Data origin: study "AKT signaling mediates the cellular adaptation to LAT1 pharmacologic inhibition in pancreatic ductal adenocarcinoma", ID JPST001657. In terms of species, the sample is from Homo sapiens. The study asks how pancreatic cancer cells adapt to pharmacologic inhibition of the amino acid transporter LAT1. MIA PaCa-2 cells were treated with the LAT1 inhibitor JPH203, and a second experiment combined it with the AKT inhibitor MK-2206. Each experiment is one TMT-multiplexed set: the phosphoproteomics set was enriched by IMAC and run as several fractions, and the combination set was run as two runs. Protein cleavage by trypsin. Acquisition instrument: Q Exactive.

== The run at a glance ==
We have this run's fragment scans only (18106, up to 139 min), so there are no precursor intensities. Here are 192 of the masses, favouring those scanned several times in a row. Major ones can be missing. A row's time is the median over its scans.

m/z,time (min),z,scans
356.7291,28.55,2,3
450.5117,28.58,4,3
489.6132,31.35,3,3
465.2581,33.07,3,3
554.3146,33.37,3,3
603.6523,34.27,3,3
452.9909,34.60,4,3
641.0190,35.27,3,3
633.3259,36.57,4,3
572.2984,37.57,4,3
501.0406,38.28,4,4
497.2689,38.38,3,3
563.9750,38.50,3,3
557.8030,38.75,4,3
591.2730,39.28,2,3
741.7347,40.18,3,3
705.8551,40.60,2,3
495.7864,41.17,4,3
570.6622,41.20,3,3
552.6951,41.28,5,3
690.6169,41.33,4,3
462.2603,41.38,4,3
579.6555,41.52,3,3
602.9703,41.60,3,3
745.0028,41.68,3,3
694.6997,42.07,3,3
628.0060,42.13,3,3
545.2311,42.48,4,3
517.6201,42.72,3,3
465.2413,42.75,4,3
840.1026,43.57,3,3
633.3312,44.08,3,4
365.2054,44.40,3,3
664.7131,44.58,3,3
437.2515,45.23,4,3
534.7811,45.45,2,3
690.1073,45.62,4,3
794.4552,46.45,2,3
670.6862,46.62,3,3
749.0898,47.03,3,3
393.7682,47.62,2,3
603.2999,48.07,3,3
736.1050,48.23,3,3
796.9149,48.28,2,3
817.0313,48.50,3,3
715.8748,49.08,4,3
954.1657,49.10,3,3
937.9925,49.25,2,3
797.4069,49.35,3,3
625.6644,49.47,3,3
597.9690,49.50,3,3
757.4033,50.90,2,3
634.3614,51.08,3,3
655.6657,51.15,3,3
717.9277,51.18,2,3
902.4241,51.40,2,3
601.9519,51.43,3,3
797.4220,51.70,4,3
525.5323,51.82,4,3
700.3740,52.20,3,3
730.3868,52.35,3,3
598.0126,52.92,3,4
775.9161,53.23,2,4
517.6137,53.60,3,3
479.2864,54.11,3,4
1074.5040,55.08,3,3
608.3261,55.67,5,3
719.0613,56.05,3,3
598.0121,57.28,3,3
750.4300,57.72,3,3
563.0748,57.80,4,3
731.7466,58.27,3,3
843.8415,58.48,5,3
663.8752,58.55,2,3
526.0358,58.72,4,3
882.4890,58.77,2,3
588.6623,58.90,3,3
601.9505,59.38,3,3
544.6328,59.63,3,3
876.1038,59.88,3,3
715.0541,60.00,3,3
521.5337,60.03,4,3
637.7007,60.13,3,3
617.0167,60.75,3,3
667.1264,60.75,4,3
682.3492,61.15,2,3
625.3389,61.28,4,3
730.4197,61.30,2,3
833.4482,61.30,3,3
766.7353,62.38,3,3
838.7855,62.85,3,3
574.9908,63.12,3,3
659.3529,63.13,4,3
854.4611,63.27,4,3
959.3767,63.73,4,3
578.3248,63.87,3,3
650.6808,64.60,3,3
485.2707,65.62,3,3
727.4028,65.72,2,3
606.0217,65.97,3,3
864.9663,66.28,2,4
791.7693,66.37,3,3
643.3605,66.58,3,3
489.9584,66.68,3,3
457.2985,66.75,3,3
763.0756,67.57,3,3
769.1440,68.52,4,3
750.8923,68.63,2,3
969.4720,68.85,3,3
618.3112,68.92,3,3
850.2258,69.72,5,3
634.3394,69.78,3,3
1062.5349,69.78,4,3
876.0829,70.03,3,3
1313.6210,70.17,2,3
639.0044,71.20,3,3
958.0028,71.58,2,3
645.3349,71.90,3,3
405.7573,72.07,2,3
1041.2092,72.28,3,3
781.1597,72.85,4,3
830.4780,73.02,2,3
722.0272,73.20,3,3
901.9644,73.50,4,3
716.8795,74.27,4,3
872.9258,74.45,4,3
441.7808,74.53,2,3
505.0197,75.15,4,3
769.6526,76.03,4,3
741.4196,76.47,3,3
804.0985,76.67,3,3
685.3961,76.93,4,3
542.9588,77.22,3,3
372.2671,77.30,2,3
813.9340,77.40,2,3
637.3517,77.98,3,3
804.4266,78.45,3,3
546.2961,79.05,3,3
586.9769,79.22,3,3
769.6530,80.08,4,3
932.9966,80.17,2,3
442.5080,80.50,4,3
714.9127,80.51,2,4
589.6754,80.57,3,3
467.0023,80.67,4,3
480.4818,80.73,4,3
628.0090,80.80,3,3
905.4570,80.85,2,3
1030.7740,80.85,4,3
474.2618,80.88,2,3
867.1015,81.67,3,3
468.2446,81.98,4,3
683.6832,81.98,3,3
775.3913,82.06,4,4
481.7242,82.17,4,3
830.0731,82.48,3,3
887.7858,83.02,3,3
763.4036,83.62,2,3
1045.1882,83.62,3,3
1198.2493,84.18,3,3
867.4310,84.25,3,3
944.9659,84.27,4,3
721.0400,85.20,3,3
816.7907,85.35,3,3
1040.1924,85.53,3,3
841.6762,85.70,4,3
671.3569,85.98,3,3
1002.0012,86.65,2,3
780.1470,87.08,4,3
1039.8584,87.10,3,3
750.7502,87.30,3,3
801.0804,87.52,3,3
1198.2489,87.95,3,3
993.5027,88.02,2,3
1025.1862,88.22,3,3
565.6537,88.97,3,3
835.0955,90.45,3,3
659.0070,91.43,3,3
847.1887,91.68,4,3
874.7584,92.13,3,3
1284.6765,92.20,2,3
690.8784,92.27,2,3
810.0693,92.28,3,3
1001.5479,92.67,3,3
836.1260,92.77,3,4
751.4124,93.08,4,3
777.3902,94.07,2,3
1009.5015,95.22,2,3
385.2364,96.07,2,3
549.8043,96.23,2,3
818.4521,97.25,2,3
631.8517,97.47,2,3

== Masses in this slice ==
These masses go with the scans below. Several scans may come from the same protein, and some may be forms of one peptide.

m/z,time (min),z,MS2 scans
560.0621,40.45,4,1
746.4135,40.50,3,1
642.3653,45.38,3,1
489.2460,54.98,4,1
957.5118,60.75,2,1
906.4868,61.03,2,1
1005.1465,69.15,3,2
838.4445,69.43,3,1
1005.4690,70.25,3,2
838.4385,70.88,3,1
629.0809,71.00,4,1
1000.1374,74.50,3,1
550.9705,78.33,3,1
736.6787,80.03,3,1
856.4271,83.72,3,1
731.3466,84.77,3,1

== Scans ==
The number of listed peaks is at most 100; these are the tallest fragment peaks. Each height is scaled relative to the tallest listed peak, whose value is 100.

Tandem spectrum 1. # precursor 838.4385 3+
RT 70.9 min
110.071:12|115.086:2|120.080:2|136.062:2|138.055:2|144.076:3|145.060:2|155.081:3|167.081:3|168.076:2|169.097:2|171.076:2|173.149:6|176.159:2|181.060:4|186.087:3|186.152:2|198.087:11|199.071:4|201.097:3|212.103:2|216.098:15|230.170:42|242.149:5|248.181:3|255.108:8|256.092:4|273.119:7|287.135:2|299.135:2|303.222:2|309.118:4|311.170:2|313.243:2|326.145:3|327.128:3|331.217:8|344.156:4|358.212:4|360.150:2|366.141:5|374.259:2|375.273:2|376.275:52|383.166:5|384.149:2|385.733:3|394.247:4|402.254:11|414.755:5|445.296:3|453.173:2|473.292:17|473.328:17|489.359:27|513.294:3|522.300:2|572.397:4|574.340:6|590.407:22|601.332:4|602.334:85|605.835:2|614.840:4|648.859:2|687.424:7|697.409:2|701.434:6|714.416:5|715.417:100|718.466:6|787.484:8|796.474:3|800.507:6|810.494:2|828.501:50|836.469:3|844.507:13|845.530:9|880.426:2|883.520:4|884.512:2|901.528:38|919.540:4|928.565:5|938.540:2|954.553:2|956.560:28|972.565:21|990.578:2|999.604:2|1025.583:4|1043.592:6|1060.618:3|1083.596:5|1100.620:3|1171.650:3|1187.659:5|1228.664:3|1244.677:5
What it could be:
1. [TMT6plex]-TAAELLQSQGSQAGGS[Phospho]QTLK[TMT6plex] (prob. 0.98)
Protein: Septin-6 (SEPTIN6, Q14141)
Matched peaks: 145.060 int GS, 186.087 int QG, 198.087 int QS-H2O, 216.098 int QS, 230.170 intact tag, 242.149 int LQ, 255.108 int SQG-H2O, 273.119 int SQG, 287.135 int SQA, 303.222 a1, 326.145 int QSQ-H2O, 331.217 b1, 344.156 int QSQ, 360.150 int SQGS, 374.259 a2, 376.275 y1, 394.247 y5-H3PO4²⁺, 402.254 b2, 445.296 a3, 473.292 b3, 489.359 y2, 572.397 y3-H2O, 574.340 a4, 590.407 y3, 602.334 b4, 687.424 a5, 697.409 b5-H2O, 701.434 y4-NH3, 715.417 b5, 718.466 y4, 787.484 y5-H3PO4, 800.507 a6, 810.494 b6-H2O, 828.501 b6, 844.507 y6-H3PO4, 901.528 y7-H3PO4, 928.565 a7, 956.560 b7, 972.565 y8-H3PO4, 1025.583 b8-H2O, 1043.592 b8, 1100.620 y9-H3PO4, 1171.650 b9, 1187.659 y10-H3PO4, 1228.664 b10, 1244.677 y11-H3PO4

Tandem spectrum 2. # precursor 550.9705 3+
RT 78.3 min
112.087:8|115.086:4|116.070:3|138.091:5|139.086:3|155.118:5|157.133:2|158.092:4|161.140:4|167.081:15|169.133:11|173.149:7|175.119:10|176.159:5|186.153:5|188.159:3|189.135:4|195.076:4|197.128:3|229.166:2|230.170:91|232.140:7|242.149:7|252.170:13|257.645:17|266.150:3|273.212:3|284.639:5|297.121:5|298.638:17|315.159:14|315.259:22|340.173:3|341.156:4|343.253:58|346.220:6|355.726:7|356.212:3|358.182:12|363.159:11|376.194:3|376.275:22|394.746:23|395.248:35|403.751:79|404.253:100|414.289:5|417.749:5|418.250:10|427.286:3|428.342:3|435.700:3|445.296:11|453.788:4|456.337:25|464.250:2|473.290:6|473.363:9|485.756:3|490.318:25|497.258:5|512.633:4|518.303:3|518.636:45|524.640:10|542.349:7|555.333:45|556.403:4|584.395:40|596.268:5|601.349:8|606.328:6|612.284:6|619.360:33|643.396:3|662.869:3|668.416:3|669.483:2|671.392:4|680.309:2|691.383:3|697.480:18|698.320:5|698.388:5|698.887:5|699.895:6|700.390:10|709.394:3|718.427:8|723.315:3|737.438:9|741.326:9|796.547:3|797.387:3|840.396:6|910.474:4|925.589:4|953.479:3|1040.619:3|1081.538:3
What it could be: unassigned

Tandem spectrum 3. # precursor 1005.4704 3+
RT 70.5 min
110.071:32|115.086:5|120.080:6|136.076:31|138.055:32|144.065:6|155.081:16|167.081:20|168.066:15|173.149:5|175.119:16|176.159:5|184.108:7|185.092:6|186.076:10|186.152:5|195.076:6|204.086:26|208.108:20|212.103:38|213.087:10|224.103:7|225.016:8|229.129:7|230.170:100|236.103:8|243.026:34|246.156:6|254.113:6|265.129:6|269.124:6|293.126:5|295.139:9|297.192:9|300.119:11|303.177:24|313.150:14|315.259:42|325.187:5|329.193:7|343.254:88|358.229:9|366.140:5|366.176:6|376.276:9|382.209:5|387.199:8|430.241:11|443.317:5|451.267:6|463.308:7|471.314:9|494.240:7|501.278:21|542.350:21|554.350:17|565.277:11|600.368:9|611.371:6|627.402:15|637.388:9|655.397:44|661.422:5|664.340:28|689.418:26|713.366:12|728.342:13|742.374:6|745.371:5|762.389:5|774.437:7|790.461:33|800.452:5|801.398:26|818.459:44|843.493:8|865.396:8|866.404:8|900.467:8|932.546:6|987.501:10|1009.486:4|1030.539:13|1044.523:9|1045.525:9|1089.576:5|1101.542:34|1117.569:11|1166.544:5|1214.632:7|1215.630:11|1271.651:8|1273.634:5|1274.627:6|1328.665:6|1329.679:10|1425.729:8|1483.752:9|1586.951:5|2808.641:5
What it could be:
1. [TMT6plex]-LPNTYPN[Deamidated]S[Phospho]SSPGPGGLGGSVHYATM[Oxidation]AR (prob. 0.80)
2. none of these (prob. 0.20)
Protein: Dedicator of cytokinesis protein 7 (DOCK7, Q96N67), if the peptide is right
Matched peaks: 110.071 imm H, 136.076 imm Y, 175.119 y1, 212.103 int GPG, 229.129 y2-NH3, 230.170 intact tag, 246.156 y2, 269.124 int GPGG, 295.139 int PNT-H2O, 313.150 int PNT, 315.259 a1, 325.187 int PGGL, 329.193 y3-CH4SO, 343.254 b1, 366.176 int PGPGG, 382.209 int PGGLG, 430.241 y4-CH4SO, 494.240 y4, 501.278 y5-CH4SO, 554.350 b3, 565.277 y5, 627.402 a4, 637.388 b4-H2O, 655.397 b4, 664.340 y6-CH4SO, 713.366 y15-CH4SO²⁺, 728.342 y6, 745.371 y15²⁺, 790.461 a5, 800.452 b5-H2O, 801.398 y7-CH4SO, 818.459 b5, 865.396 y7, 866.404 y7 isotope, 900.467 y8-CH4SO, 987.501 y9-CH4SO, 1030.539 b7, 1044.523 y10-CH4SO, 1045.525 y10-CH4SO isotope, 1101.542 y11-CH4SO, 1214.632 y12-CH4SO, 1271.651 y13-CH4SO, 1273.634 b10-H3PO4, 1274.627 b10-H3PO4 isotope, 1328.665 y14-CH4SO, 1329.679 y14-CH4SO isotope, 1425.729 y15-CH4SO

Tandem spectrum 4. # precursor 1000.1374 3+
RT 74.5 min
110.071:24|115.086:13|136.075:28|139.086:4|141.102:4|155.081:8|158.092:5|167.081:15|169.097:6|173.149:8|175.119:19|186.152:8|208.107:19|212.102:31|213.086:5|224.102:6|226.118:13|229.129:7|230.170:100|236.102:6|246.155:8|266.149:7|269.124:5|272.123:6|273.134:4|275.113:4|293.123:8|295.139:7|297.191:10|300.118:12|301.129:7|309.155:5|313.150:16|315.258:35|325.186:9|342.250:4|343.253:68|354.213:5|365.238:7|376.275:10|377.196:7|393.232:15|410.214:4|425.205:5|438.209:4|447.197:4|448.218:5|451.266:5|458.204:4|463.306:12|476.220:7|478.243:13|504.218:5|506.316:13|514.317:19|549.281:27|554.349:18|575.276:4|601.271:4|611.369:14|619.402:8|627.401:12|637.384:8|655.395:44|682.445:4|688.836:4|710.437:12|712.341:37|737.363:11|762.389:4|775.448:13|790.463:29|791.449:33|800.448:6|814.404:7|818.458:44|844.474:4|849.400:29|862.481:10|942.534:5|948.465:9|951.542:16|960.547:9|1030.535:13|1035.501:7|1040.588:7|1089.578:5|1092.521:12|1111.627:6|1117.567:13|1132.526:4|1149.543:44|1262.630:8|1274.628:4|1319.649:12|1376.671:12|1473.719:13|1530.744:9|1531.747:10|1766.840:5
What it could be:
1. [TMT6plex]-LPNTYPN[Deamidated]S[Phospho]SSPGPGGLGGSVHYATMAR (prob. 0.65)
2. [TMT6plex]-LPNTYPNSSS[Phospho]PGPGGLGGSVHYATMAR selected as M+1 (prob. 0.10)
3. [TMT6plex]-LPNTYPNS[Phospho]SSPGPGGLGGSVHYATMAR selected as M+1 (prob. 0.05)
4. [TMT6plex]-LPNTYPNSS[Phospho]SPGPGGLGGSVHYATMAR selected as M+1 (prob. 0.05)
Protein: Dedicator of cytokinesis protein 7 (DOCK7, Q96N67)
Matched peaks, taking the likeliest candidate: 110.071 imm H, 136.075 imm Y, 155.081 int PG, 158.092 y1-NH3, 175.119 y1, 212.102 int PN, 213.086 int PN[Deamidated], 229.129 y2-NH3, 230.170 intact tag, 246.155 y2, 269.124 int GPGG, 272.123 int SSP, 273.134 int HY-CO, 295.139 int PNT-H2O, 301.129 int HY, 309.155 int PGPG, 313.150 int PNT, 315.258 a1, 325.186 int PGGL, 343.253 b1, 377.196 y3, 425.205 y7²⁺, 478.243 y4, 549.281 y5, 554.349 b3, 575.276 y11²⁺, 627.401 a4, 637.384 b4-H2O, 655.395 b4, 688.836 y14²⁺, 712.341 y6, 737.363 y15²⁺, 790.463 a5, 800.448 b5-H2O, 814.404 y17²⁺, 818.458 b5, 849.400 y7, 948.465 y8, 1030.535 b7, 1035.501 y9, 1092.521 y10, 1132.526 y11-NH3, 1149.543 y11, 1262.630 y12, 1319.649 y13, 1376.671 y14, 1473.719 y15, 1530.744 y16, 1531.747 y16 isotope

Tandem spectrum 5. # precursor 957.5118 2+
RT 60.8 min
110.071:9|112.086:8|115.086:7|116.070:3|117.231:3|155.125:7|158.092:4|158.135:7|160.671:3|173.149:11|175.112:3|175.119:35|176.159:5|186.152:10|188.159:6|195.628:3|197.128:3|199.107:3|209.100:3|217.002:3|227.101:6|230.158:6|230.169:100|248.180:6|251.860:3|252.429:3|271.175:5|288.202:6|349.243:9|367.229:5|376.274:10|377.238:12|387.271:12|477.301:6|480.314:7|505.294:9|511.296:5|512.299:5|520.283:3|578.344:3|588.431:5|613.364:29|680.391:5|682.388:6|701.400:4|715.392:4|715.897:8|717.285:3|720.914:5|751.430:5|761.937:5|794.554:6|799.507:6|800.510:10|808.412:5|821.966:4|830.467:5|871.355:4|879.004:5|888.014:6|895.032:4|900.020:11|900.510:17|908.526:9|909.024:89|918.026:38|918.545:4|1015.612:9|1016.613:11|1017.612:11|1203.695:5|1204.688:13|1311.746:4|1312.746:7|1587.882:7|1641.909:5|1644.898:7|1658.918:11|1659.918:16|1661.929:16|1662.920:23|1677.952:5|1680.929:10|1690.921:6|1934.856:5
What it could be:
1. [TMT6plex]-FQTGNK[TMT6plex]S[Phospho]PEVLR (prob. 0.95)
Protein: Chloride channel CLIC-like protein 1 (CLCC1, Q96S66)
Matched peaks: 112.086 imm R-NH3, 158.092 y1-NH3, 175.119 y1, 230.169 intact tag, 271.175 y2-NH3, 288.202 y2, 349.243 a1, 377.238 b1, 387.271 y3, 477.301 a2, 505.294 b2, 578.344 a3, 613.364 y5, 682.388 y6-H3PO4, 715.392 b9-H3PO4²⁺, 908.526 precursor-H3PO4²⁺, 1203.695 b7-H3PO4, 1311.746 y10-H3PO4

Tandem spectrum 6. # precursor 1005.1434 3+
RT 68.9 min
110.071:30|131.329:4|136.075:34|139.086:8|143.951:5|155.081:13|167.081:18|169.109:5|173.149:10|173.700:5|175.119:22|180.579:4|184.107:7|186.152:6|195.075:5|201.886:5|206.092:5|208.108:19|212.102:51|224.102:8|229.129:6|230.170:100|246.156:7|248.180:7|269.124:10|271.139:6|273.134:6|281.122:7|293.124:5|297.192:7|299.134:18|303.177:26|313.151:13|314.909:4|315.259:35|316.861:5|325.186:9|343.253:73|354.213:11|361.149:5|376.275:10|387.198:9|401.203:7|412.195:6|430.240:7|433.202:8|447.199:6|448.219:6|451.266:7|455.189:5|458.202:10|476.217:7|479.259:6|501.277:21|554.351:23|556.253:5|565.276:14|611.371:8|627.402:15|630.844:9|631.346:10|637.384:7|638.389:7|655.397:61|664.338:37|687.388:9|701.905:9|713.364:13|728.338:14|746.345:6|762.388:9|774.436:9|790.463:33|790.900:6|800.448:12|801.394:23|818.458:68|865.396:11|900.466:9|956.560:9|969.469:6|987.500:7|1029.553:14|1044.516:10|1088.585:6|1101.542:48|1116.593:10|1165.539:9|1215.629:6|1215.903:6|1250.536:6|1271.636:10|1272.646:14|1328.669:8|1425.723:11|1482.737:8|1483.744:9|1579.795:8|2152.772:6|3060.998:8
What it could be:
1. [TMT6plex]-LPNTYPNSSS[Phospho]PGPGGLGGSVHYATM[Oxidation]AR (prob. 0.65)
2. [TMT6plex]-LPNTYPNSS[Phospho]SPGPGGLGGSVHYATM[Oxidation]AR (prob. 0.30)
The doubt is over which residue is modified.
Protein: Dedicator of cytokinesis protein 7 (DOCK7, Q96N67)
Matched peaks, taking the likeliest candidate: 110.071 imm H, 136.075 imm Y, 175.119 y1, 212.102 int GPG, 229.129 y2-NH3, 230.170 intact tag, 246.156 y2, 269.124 int GPGG, 281.122 int PNS-H2O, 299.134 int PNS, 313.151 int PNT, 315.259 a1, 325.186 int PGGL, 343.253 b1, 401.203 y7-CH4SO²⁺, 430.240 y4-CH4SO, 433.202 y7²⁺, 476.217 int PNTY, 479.259 int PGPGGL, 501.277 y5-CH4SO, 554.351 b3, 565.276 y5, 627.402 a4, 637.384 b4-H2O, 655.397 b4, 664.338 y6-CH4SO, 728.338 y6, 790.463 a5, 800.448 b5-H2O, 801.394 y7-CH4SO, 818.458 b5, 865.396 y7, 900.466 y8-CH4SO, 987.500 y9-CH4SO, 1029.553 b7, 1044.516 y10-CH4SO, 1088.585 a8, 1101.542 y11-CH4SO, 1116.593 b8, 1165.539 y11, 1272.646 b10-H3PO4, 1328.669 y14-CH4SO, 1425.723 y15-CH4SO, 1482.737 y16-CH4SO, 1483.744 y16-CH4SO isotope, 1579.795 y17-CH4SO

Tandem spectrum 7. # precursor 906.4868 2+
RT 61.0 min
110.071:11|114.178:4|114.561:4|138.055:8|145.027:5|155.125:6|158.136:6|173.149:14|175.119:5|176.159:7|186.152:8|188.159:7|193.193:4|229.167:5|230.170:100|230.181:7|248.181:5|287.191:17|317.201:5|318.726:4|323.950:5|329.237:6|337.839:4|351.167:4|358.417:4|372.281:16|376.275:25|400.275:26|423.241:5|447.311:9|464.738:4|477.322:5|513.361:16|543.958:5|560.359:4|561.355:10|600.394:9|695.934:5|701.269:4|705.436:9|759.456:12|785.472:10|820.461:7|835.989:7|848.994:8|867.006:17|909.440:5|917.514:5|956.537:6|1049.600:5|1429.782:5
What it could be:
1. [TMT6plex]-GLLSGQTS[Phospho]PTNAK[TMT6plex] (prob. 0.85)
2. [TMT6plex]-GLLSGQT[Phospho]SPTNAK[TMT6plex] (prob. 0.15)
The doubt is over which residue is modified.
Protein: BLOC-1-related complex subunit 5 (BORCS5, Q969J3)
Matched peaks, taking the likeliest candidate: 230.170 intact tag, 287.191 b1, 372.281 a2, 376.275 y1, 400.275 b2, 447.311 y2, 513.361 b3, 561.355 y3, 600.394 b4, 759.456 y5, 785.472 b6

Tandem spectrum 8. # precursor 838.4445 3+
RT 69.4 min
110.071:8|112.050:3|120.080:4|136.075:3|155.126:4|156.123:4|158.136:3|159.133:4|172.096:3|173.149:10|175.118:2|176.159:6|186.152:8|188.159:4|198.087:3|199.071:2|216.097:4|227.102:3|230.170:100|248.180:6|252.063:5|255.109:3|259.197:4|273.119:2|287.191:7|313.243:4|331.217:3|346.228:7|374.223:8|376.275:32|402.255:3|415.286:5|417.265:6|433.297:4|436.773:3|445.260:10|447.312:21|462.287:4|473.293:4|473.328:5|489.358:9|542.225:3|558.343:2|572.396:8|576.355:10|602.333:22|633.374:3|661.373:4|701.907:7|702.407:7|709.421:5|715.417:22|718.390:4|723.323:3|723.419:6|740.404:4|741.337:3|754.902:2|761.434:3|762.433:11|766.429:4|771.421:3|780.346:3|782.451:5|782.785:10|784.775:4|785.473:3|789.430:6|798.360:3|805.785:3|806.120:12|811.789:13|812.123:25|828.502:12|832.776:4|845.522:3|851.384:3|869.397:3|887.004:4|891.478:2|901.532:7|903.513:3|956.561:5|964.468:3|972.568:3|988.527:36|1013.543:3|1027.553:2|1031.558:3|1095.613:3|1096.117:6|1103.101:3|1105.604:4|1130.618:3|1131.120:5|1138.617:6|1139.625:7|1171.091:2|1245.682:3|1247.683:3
The same precursor as scan 1. A modification may sit on another residue here, which would move the fragments between the two sites. Recurring here: scan 1's b2, b3, b4, b5, b6, b7, y1 and y2.
What it could be:
1. [TMT6plex]-TAAELLQSQGSQAGGSQT[Phospho]LK[TMT6plex] (prob. 0.75)
2. [TMT6plex]-TAAELLQSQGSQAGGS[Phospho]QTLK[TMT6plex] (prob. 0.10)
The doubt is over which residue is modified.
Protein: Septin-6 (SEPTIN6, Q14141)
Matched peaks, taking the likeliest candidate: 230.170 intact tag, 331.217 b1, 376.275 y1, 402.255 b2, 473.293 b3, 489.358 y2, 572.396 y3-H3PO4, 602.333 b4, 715.417 b5, 805.785 precursor-H3PO4³⁺, 828.502 b6, 901.532 y7-H3PO4, 956.561 b7, 972.568 y8-H3PO4

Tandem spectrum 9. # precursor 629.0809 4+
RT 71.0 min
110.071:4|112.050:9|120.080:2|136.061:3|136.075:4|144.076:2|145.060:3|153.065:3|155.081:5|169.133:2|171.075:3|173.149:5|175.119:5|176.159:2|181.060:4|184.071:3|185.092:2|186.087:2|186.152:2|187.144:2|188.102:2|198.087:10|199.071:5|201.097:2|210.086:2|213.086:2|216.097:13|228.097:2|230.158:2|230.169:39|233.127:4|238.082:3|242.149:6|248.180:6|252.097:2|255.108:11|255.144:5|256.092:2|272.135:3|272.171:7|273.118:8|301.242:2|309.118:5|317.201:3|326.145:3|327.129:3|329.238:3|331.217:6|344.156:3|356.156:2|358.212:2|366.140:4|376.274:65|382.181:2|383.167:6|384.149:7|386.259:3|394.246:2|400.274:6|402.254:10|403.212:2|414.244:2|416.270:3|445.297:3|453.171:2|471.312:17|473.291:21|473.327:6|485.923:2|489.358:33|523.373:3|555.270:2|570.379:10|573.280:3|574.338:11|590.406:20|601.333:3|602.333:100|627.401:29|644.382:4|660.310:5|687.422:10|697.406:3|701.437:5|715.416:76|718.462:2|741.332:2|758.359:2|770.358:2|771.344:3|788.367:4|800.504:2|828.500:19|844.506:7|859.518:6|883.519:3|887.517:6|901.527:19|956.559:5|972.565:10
Same neutral mass as scan 1, in a different charge state and at about the same time. Shared peaks include that scan's b4, b5, b6, b7, y1, y2, y3 and y4.
What it could be:
1. [TMT6plex]-TAAELLQSQGSQAGGS[Phospho]QTLK[TMT6plex] (prob. 0.99)
Protein: Septin-6 (SEPTIN6, Q14141)
Matched peaks: 145.060 int GS, 186.087 int QG, 188.102 int QS-CO, 198.087 int QS-H2O, 216.097 int QS, 230.169 intact tag, 242.149 int LQ, 255.108 int SQG-H2O, 273.118 int SQG, 326.145 int QSQ-H2O, 331.217 b1, 344.156 int QSQ, 376.274 y1, 394.246 y5-H3PO4²⁺, 402.254 b2, 445.297 a3, 473.291 b3, 489.358 y2, 574.338 a4, 590.406 y3, 602.333 b4, 687.422 a5, 697.406 b5-H2O, 701.437 y4-NH3, 715.416 b5, 718.462 y4, 800.504 a6, 828.500 b6, 844.506 y6-H3PO4, 901.527 y7-H3PO4, 956.559 b7, 972.565 y8-H3PO4

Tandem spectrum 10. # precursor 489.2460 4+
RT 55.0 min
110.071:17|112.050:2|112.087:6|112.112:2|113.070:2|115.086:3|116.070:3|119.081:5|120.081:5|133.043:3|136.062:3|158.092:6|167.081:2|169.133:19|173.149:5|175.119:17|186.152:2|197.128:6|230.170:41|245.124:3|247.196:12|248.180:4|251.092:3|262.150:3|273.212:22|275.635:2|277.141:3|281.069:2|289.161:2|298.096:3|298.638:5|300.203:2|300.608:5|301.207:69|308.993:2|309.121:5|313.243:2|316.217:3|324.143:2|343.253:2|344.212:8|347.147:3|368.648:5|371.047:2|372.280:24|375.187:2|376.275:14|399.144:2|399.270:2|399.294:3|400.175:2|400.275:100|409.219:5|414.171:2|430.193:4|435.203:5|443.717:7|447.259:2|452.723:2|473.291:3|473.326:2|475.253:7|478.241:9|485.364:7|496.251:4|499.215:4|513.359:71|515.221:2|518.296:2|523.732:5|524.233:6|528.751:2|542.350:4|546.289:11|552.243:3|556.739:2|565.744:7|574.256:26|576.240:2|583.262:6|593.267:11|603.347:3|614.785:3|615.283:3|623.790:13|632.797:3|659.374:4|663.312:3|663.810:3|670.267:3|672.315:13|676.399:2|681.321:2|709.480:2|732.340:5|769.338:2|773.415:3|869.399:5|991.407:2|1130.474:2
What it could be:
1. [TMT6plex]-AVLPVTC[Carbamidomethyl]HRDS[Phospho]FSR (prob. 0.98)
Protein: Dedicator of cytokinesis protein 7 (DOCK7, Q96N67)
Matched peaks: 110.071 imm H, 112.087 imm R-NH3, 120.081 imm F, 133.043 imm C(cam), 158.092 y1-NH3, 169.133 int PV-CO, 175.119 y1, 197.128 int PV, 230.170 intact tag, 245.124 y2-NH3, 262.150 y2, 273.212 a1, 298.096 int C[Carbamidomethyl]H, 301.207 b1, 372.280 a2, 375.187 y6-H3PO4²⁺, 399.144 int TC[Carbamidomethyl]H, 400.275 b2, 409.219 y3, 443.717 y7-H3PO4²⁺, 478.241 y4-H3PO4, 485.364 a3, 513.359 b3, 523.732 y8-H3PO4²⁺, 524.233 y8-H3PO4²⁺ isotope, 574.256 y9-H3PO4²⁺, 593.267 y5-H3PO4, 623.790 y10-H3PO4²⁺, 672.315 y11-H3PO4²⁺, 709.480 b5, 769.338 y12-NH3²⁺

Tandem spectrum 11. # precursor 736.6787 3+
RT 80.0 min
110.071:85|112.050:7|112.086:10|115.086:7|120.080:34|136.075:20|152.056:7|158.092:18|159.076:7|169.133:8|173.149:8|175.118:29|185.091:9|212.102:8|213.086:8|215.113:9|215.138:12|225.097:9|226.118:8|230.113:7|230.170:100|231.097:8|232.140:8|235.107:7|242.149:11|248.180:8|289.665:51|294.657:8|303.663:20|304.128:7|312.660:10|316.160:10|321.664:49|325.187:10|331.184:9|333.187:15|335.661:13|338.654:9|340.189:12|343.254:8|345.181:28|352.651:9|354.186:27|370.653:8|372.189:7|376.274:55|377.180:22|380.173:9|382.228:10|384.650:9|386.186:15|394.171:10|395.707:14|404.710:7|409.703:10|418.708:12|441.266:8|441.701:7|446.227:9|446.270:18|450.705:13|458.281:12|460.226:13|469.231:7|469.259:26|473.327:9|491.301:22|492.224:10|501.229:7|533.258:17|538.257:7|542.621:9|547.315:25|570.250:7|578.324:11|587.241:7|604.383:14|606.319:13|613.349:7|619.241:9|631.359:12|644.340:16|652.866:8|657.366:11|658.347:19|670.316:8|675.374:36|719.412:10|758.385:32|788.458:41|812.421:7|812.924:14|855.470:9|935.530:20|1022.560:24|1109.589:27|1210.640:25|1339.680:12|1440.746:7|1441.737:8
What it could be:
1. [TMT6plex]-M[Oxidation]S[Phospho]SHTETSSFLQTLTGR (prob. 0.70)
2. [TMT6plex]-M[Oxidation]SS[Phospho]HTETSSFLQTLTGR (prob. 0.30)
The doubt is over which residue is modified.
Protein: Dedicator of cytokinesis protein 7 (DOCK7, Q96N67)
Matched peaks, taking the likeliest candidate: 110.071 imm H, 112.086 imm R-NH3, 120.080 imm F, 158.092 y1-NH3, 175.118 y1, 215.113 y2-NH3, 230.170 intact tag, 232.140 y2, 316.160 y3-NH3, 333.187 y3, 335.661 b4-H3PO4²⁺, 384.650 b4²⁺, 386.186 b5-H3PO4²⁺, 446.227 b2-H3PO4, 446.270 y4, 450.705 b6-H3PO4²⁺, 501.229 b7-H3PO4²⁺, 533.258 b3-H3PO4, 547.315 y5, 657.366 y6-H2O, 658.347 y6-NH3, 670.316 b4-H3PO4, 675.374 y6, 788.458 y7, 935.530 y8, 1022.560 y9, 1109.589 y10, 1210.640 y11, 1339.680 y12

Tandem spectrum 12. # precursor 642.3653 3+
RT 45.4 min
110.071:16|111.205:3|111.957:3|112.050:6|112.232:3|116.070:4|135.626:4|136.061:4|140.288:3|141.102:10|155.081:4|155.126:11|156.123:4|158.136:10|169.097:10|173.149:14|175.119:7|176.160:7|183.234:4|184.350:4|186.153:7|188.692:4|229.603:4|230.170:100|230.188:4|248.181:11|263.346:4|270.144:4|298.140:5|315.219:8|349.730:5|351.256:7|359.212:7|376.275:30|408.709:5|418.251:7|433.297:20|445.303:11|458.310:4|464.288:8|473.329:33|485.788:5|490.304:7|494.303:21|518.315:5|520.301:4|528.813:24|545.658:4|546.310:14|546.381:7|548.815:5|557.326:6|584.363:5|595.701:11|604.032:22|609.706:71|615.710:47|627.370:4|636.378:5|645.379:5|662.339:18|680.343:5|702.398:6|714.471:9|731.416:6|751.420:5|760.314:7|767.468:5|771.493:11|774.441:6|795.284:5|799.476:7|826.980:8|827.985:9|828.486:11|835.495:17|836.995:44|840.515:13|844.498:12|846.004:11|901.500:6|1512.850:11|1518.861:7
What it could be:
1. [TMT6plex]-EK[TMT6plex]RDS[Phospho]GPAIGK[TMT6plex] (prob. 0.99)
Protein: Zinc finger protein with KRAB and SCAN domains 1 (ZKSCAN1, P17029)
Matched peaks: 230.170 intact tag, 349.730 b2-H2O²⁺, 359.212 b1, 376.275 y1, 433.297 y2, 485.788 b4-NH3²⁺, 494.303 b4²⁺, 528.813 b5-H3PO4²⁺, 546.381 y3, 557.326 b6-H3PO4²⁺, 609.706 precursor-H3PO4³⁺, 714.471 y5, 771.493 y6, 840.515 y7-H3PO4

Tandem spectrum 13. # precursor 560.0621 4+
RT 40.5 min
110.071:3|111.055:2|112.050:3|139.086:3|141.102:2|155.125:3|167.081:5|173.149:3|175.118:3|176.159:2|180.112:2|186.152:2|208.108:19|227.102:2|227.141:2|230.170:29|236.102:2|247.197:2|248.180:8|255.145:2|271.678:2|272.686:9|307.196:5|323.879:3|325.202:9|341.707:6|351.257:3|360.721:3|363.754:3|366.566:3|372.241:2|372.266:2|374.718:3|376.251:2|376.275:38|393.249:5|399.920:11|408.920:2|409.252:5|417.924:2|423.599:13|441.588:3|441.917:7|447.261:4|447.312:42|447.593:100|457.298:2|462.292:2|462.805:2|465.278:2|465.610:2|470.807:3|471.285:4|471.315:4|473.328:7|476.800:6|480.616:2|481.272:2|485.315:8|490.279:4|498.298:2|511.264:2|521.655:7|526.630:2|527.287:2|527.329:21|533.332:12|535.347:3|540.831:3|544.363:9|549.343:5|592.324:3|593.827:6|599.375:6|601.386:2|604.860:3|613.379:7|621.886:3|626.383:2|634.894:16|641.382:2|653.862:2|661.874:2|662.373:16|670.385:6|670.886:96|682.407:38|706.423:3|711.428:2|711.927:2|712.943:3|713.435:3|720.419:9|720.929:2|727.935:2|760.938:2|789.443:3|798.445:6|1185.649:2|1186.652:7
What it could be:
1. [TMT6plex]-K[TMT6plex]RPEQQDVSS[Phospho]PAK[TMT6plex] (prob. 0.90)
2. [TMT6plex]-K[TMT6plex]RPEQQDVS[Phospho]SPAK[TMT6plex] (prob. 0.10)
The doubt is over which residue is modified.
Protein: Serine/threonine-protein kinase WNK2 (WNK2, Q9Y3S1)
Matched peaks, taking the likeliest candidate: 227.102 int PE, 230.170 intact tag, 272.686 y3²⁺, 307.196 y4-H3PO4²⁺, 323.879 b4³⁺, 363.754 b2-NH3²⁺, 366.566 b5³⁺, 372.266 b2²⁺, 376.275 y1, 409.252 b6³⁺, 447.312 y2, 447.593 b7³⁺, 476.800 b4-NH3²⁺, 480.616 b8³⁺, 485.315 b4²⁺, 511.264 int RPEQ, 540.831 b5-NH3²⁺, 544.363 y3, 549.343 b5²⁺, 604.860 b6-NH3²⁺, 613.379 b6²⁺, 661.874 b7-H2O²⁺, 662.373 b7-NH3²⁺, 670.886 b7²⁺, 720.419 b8²⁺, 798.445 b10-H3PO4²⁺

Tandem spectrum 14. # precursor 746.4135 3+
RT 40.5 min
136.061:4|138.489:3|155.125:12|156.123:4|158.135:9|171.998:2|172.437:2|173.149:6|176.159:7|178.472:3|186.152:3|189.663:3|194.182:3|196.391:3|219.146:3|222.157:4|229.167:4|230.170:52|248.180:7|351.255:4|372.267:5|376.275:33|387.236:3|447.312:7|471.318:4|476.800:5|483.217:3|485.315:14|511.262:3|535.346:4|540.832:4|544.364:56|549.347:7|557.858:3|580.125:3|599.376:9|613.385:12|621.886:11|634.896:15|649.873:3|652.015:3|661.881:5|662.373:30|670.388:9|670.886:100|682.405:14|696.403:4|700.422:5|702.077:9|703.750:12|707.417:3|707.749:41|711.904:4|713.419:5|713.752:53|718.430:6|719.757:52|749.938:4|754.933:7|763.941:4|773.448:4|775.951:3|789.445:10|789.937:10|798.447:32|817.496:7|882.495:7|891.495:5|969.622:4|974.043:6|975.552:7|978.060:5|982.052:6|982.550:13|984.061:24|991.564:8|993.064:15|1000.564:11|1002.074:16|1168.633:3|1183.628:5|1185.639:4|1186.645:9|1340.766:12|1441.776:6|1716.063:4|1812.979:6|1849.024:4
The same neutral mass as scan 13, at another charge and at about the same time. The peaks in common include that scan's b2²⁺, b4²⁺, b5²⁺, b7²⁺, y1, y2 and y3.
What it could be:
1. [TMT6plex]-K[TMT6plex]RPEQQDVSS[Phospho]PAK[TMT6plex] (prob. 0.80)
2. [TMT6plex]-K[TMT6plex]RPEQQDVS[Phospho]SPAK[TMT6plex] (prob. 0.15)
The doubt is over which residue is modified.
Protein: Serine/threonine-protein kinase WNK2 (WNK2, Q9Y3S1)
Matched peaks, taking the likeliest candidate: 230.170 intact tag, 372.267 b2²⁺, 376.275 y1, 447.312 y2, 476.800 b4-NH3²⁺, 483.217 int PEQQ, 485.315 b4²⁺, 511.262 int RPEQ, 540.832 b5-NH3²⁺, 544.364 y3, 549.347 b5²⁺, 661.881 b7-H2O²⁺, 662.373 b7-NH3²⁺, 670.886 b7²⁺, 700.422 y5-H3PO4, 711.904 b8-NH3²⁺, 713.752 precursor-H3PO4³⁺, 754.933 b9-H2O²⁺, 763.941 b9²⁺, 798.447 b10-H3PO4²⁺, 882.495 b12-H3PO4²⁺, 969.622 b4, 1340.766 b7

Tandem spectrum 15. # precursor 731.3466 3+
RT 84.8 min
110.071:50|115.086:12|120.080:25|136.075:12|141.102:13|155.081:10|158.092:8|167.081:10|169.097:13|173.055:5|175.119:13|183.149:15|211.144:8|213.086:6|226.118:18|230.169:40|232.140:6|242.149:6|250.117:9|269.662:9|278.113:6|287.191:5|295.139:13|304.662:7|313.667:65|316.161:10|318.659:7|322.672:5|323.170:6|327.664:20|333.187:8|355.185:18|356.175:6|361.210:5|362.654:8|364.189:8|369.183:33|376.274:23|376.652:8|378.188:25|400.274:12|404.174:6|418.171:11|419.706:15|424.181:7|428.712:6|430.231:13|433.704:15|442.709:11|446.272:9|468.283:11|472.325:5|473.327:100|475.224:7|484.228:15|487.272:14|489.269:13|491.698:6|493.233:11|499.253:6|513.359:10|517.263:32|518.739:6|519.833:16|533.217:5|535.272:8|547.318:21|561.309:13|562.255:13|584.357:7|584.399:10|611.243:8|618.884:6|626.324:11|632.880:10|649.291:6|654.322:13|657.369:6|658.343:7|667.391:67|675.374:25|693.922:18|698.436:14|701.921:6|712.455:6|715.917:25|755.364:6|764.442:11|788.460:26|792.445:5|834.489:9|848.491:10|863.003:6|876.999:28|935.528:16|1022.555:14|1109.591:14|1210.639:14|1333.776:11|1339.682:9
What it could be:
1. [TMT6plex]-MS[Phospho]SHTETSSFLQTLTGR (prob. 0.80)
2. [TMT6plex]-MSS[Phospho]HTETSSFLQTLTGR (prob. 0.15)
The doubt is over which residue is modified.
Protein: Dedicator of cytokinesis protein 7 (DOCK7, Q96N67)
Matched peaks, taking the likeliest candidate: 110.071 imm H, 120.080 imm F, 158.092 y1-NH3, 175.119 y1, 230.169 intact tag, 232.140 y2, 316.161 y3-NH3, 327.664 b4-H3PO4²⁺, 333.187 y3, 361.210 b1, 376.652 b4²⁺, 378.188 b5-H3PO4²⁺, 418.171 b5-H2O²⁺, 430.231 b2-H3PO4, 442.709 b6-H3PO4²⁺, 446.272 y4, 491.698 b6²⁺, 493.233 b7-H3PO4²⁺, 517.263 b3-H3PO4, 533.217 b7-H2O²⁺, 547.318 y5, 654.322 b4-H3PO4, 657.369 y6-H2O, 675.374 y6, 755.364 b5-H3PO4, 788.460 y7, 935.528 y8, 1022.555 y9, 1109.591 y10, 1210.639 y11, 1339.682 y12

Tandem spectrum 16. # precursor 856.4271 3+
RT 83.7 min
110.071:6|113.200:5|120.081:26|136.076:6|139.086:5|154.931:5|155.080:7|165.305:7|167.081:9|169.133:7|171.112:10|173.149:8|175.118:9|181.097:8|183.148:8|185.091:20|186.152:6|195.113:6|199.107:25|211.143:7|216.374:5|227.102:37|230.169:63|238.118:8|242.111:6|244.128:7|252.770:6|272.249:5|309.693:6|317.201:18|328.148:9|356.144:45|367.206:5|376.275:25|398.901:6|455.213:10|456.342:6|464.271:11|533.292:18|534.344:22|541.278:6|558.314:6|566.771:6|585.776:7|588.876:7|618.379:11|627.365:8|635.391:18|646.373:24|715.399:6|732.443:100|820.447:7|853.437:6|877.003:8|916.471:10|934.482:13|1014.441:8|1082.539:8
What it could be:
1. [TMT6plex]-SFS[Phospho]LSSNFTTPEEVPTGTK[TMT6plex] (prob. 0.90)
2. [TMT6plex]-SFSLS[Phospho]SNFTTPEEVPTGTK[TMT6plex] (prob. 0.10)
The doubt is over which residue is modified.
Protein: Zinc finger protein with KRAB and SCAN domains 1 (ZKSCAN1, P17029)
Matched peaks, taking the likeliest candidate: 120.081 imm F, 230.169 intact tag, 317.201 b1, 328.148 int TPE, 356.144 int PEE, 376.275 y1, 455.213 int PEEV, 464.271 b2, 533.292 b3-H3PO4, 534.344 y3, 635.391 y4, 646.373 b4-H3PO4, 732.443 y5, 934.482 b7-H3PO4, 1014.441 b7-H2O

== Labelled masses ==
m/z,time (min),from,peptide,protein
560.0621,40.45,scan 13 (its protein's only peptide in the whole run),[TMT6plex]-K[TMT6plex]RPEQQDVSS[Phospho]PAK[TMT6plex] (site uncertain),WNK2 (rests on one peptide)
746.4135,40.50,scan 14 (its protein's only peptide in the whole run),[TMT6plex]-K[TMT6plex]RPEQQDVSS[Phospho]PAK[TMT6plex] (site uncertain),WNK2 (rests on one peptide)
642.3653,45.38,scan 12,[TMT6plex]-EK[TMT6plex]RDS[Phospho]GPAIGK[TMT6plex],ZKSCAN1
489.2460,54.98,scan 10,[TMT6plex]-AVLPVTC[Carbamidomethyl]HRDS[Phospho]FSR,DOCK7
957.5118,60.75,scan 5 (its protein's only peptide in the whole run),[TMT6plex]-FQTGNK[TMT6plex]S[Phospho]PEVLR,CLCC1 (rests on one peptide)
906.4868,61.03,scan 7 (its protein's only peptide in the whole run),[TMT6plex]-GLLSGQTS[Phospho]PTNAK[TMT6plex] (site uncertain),BORCS5 (rests on one peptide)
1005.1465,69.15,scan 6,[TMT6plex]-LPNTYPNSSS[Phospho]PGPGGLGGSVHYATM[Oxidation]AR (site uncertain),DOCK7
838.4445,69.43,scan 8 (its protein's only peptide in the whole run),[TMT6plex]-TAAELLQSQGSQAGGSQT[Phospho]LK[TMT6plex] (site uncertain),SEPTIN6 (rests on one peptide)
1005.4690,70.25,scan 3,[TMT6plex]-LPNTYPN[Deamidated]S[Phospho]SSPGPGGLGGSVHYATM[Oxidation]AR (uncertain),"DOCK7, if the peptide is right"
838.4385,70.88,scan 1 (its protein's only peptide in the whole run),[TMT6plex]-TAAELLQSQGSQAGGS[Phospho]QTLK[TMT6plex],SEPTIN6 (rests on one peptide)
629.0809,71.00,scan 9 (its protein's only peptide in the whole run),[TMT6plex]-TAAELLQSQGSQAGGS[Phospho]QTLK[TMT6plex],SEPTIN6 (rests on one peptide)
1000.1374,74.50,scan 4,[TMT6plex]-LPNTYPN[Deamidated]S[Phospho]SSPGPGGLGGSVHYATMAR (modification uncertain),DOCK7
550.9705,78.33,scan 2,unknown,-
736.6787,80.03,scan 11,[TMT6plex]-M[Oxidation]S[Phospho]SHTETSSFLQTLTGR (site uncertain),DOCK7
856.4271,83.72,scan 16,[TMT6plex]-SFS[Phospho]LSSNFTTPEEVPTGTK[TMT6plex] (site uncertain),ZKSCAN1
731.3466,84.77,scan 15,[TMT6plex]-MS[Phospho]SHTETSSFLQTLTGR (site uncertain),DOCK7

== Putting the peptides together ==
- Scans 4, 6, 10, 11 and 15: 3 peptides of Dedicator of cytokinesis protein 7 (DOCK7, Q96N67). These scans cover residues 855-881, 962-978 and 2119-2132 of its 2140 residues. Scan 3 may belong here too.
- Scans 12 and 16: 2 peptides of Zinc finger protein with KRAB and SCAN domains 1 (ZKSCAN1, P17029). These scans cover residues 326-336 and 357-375 of its 563 residues.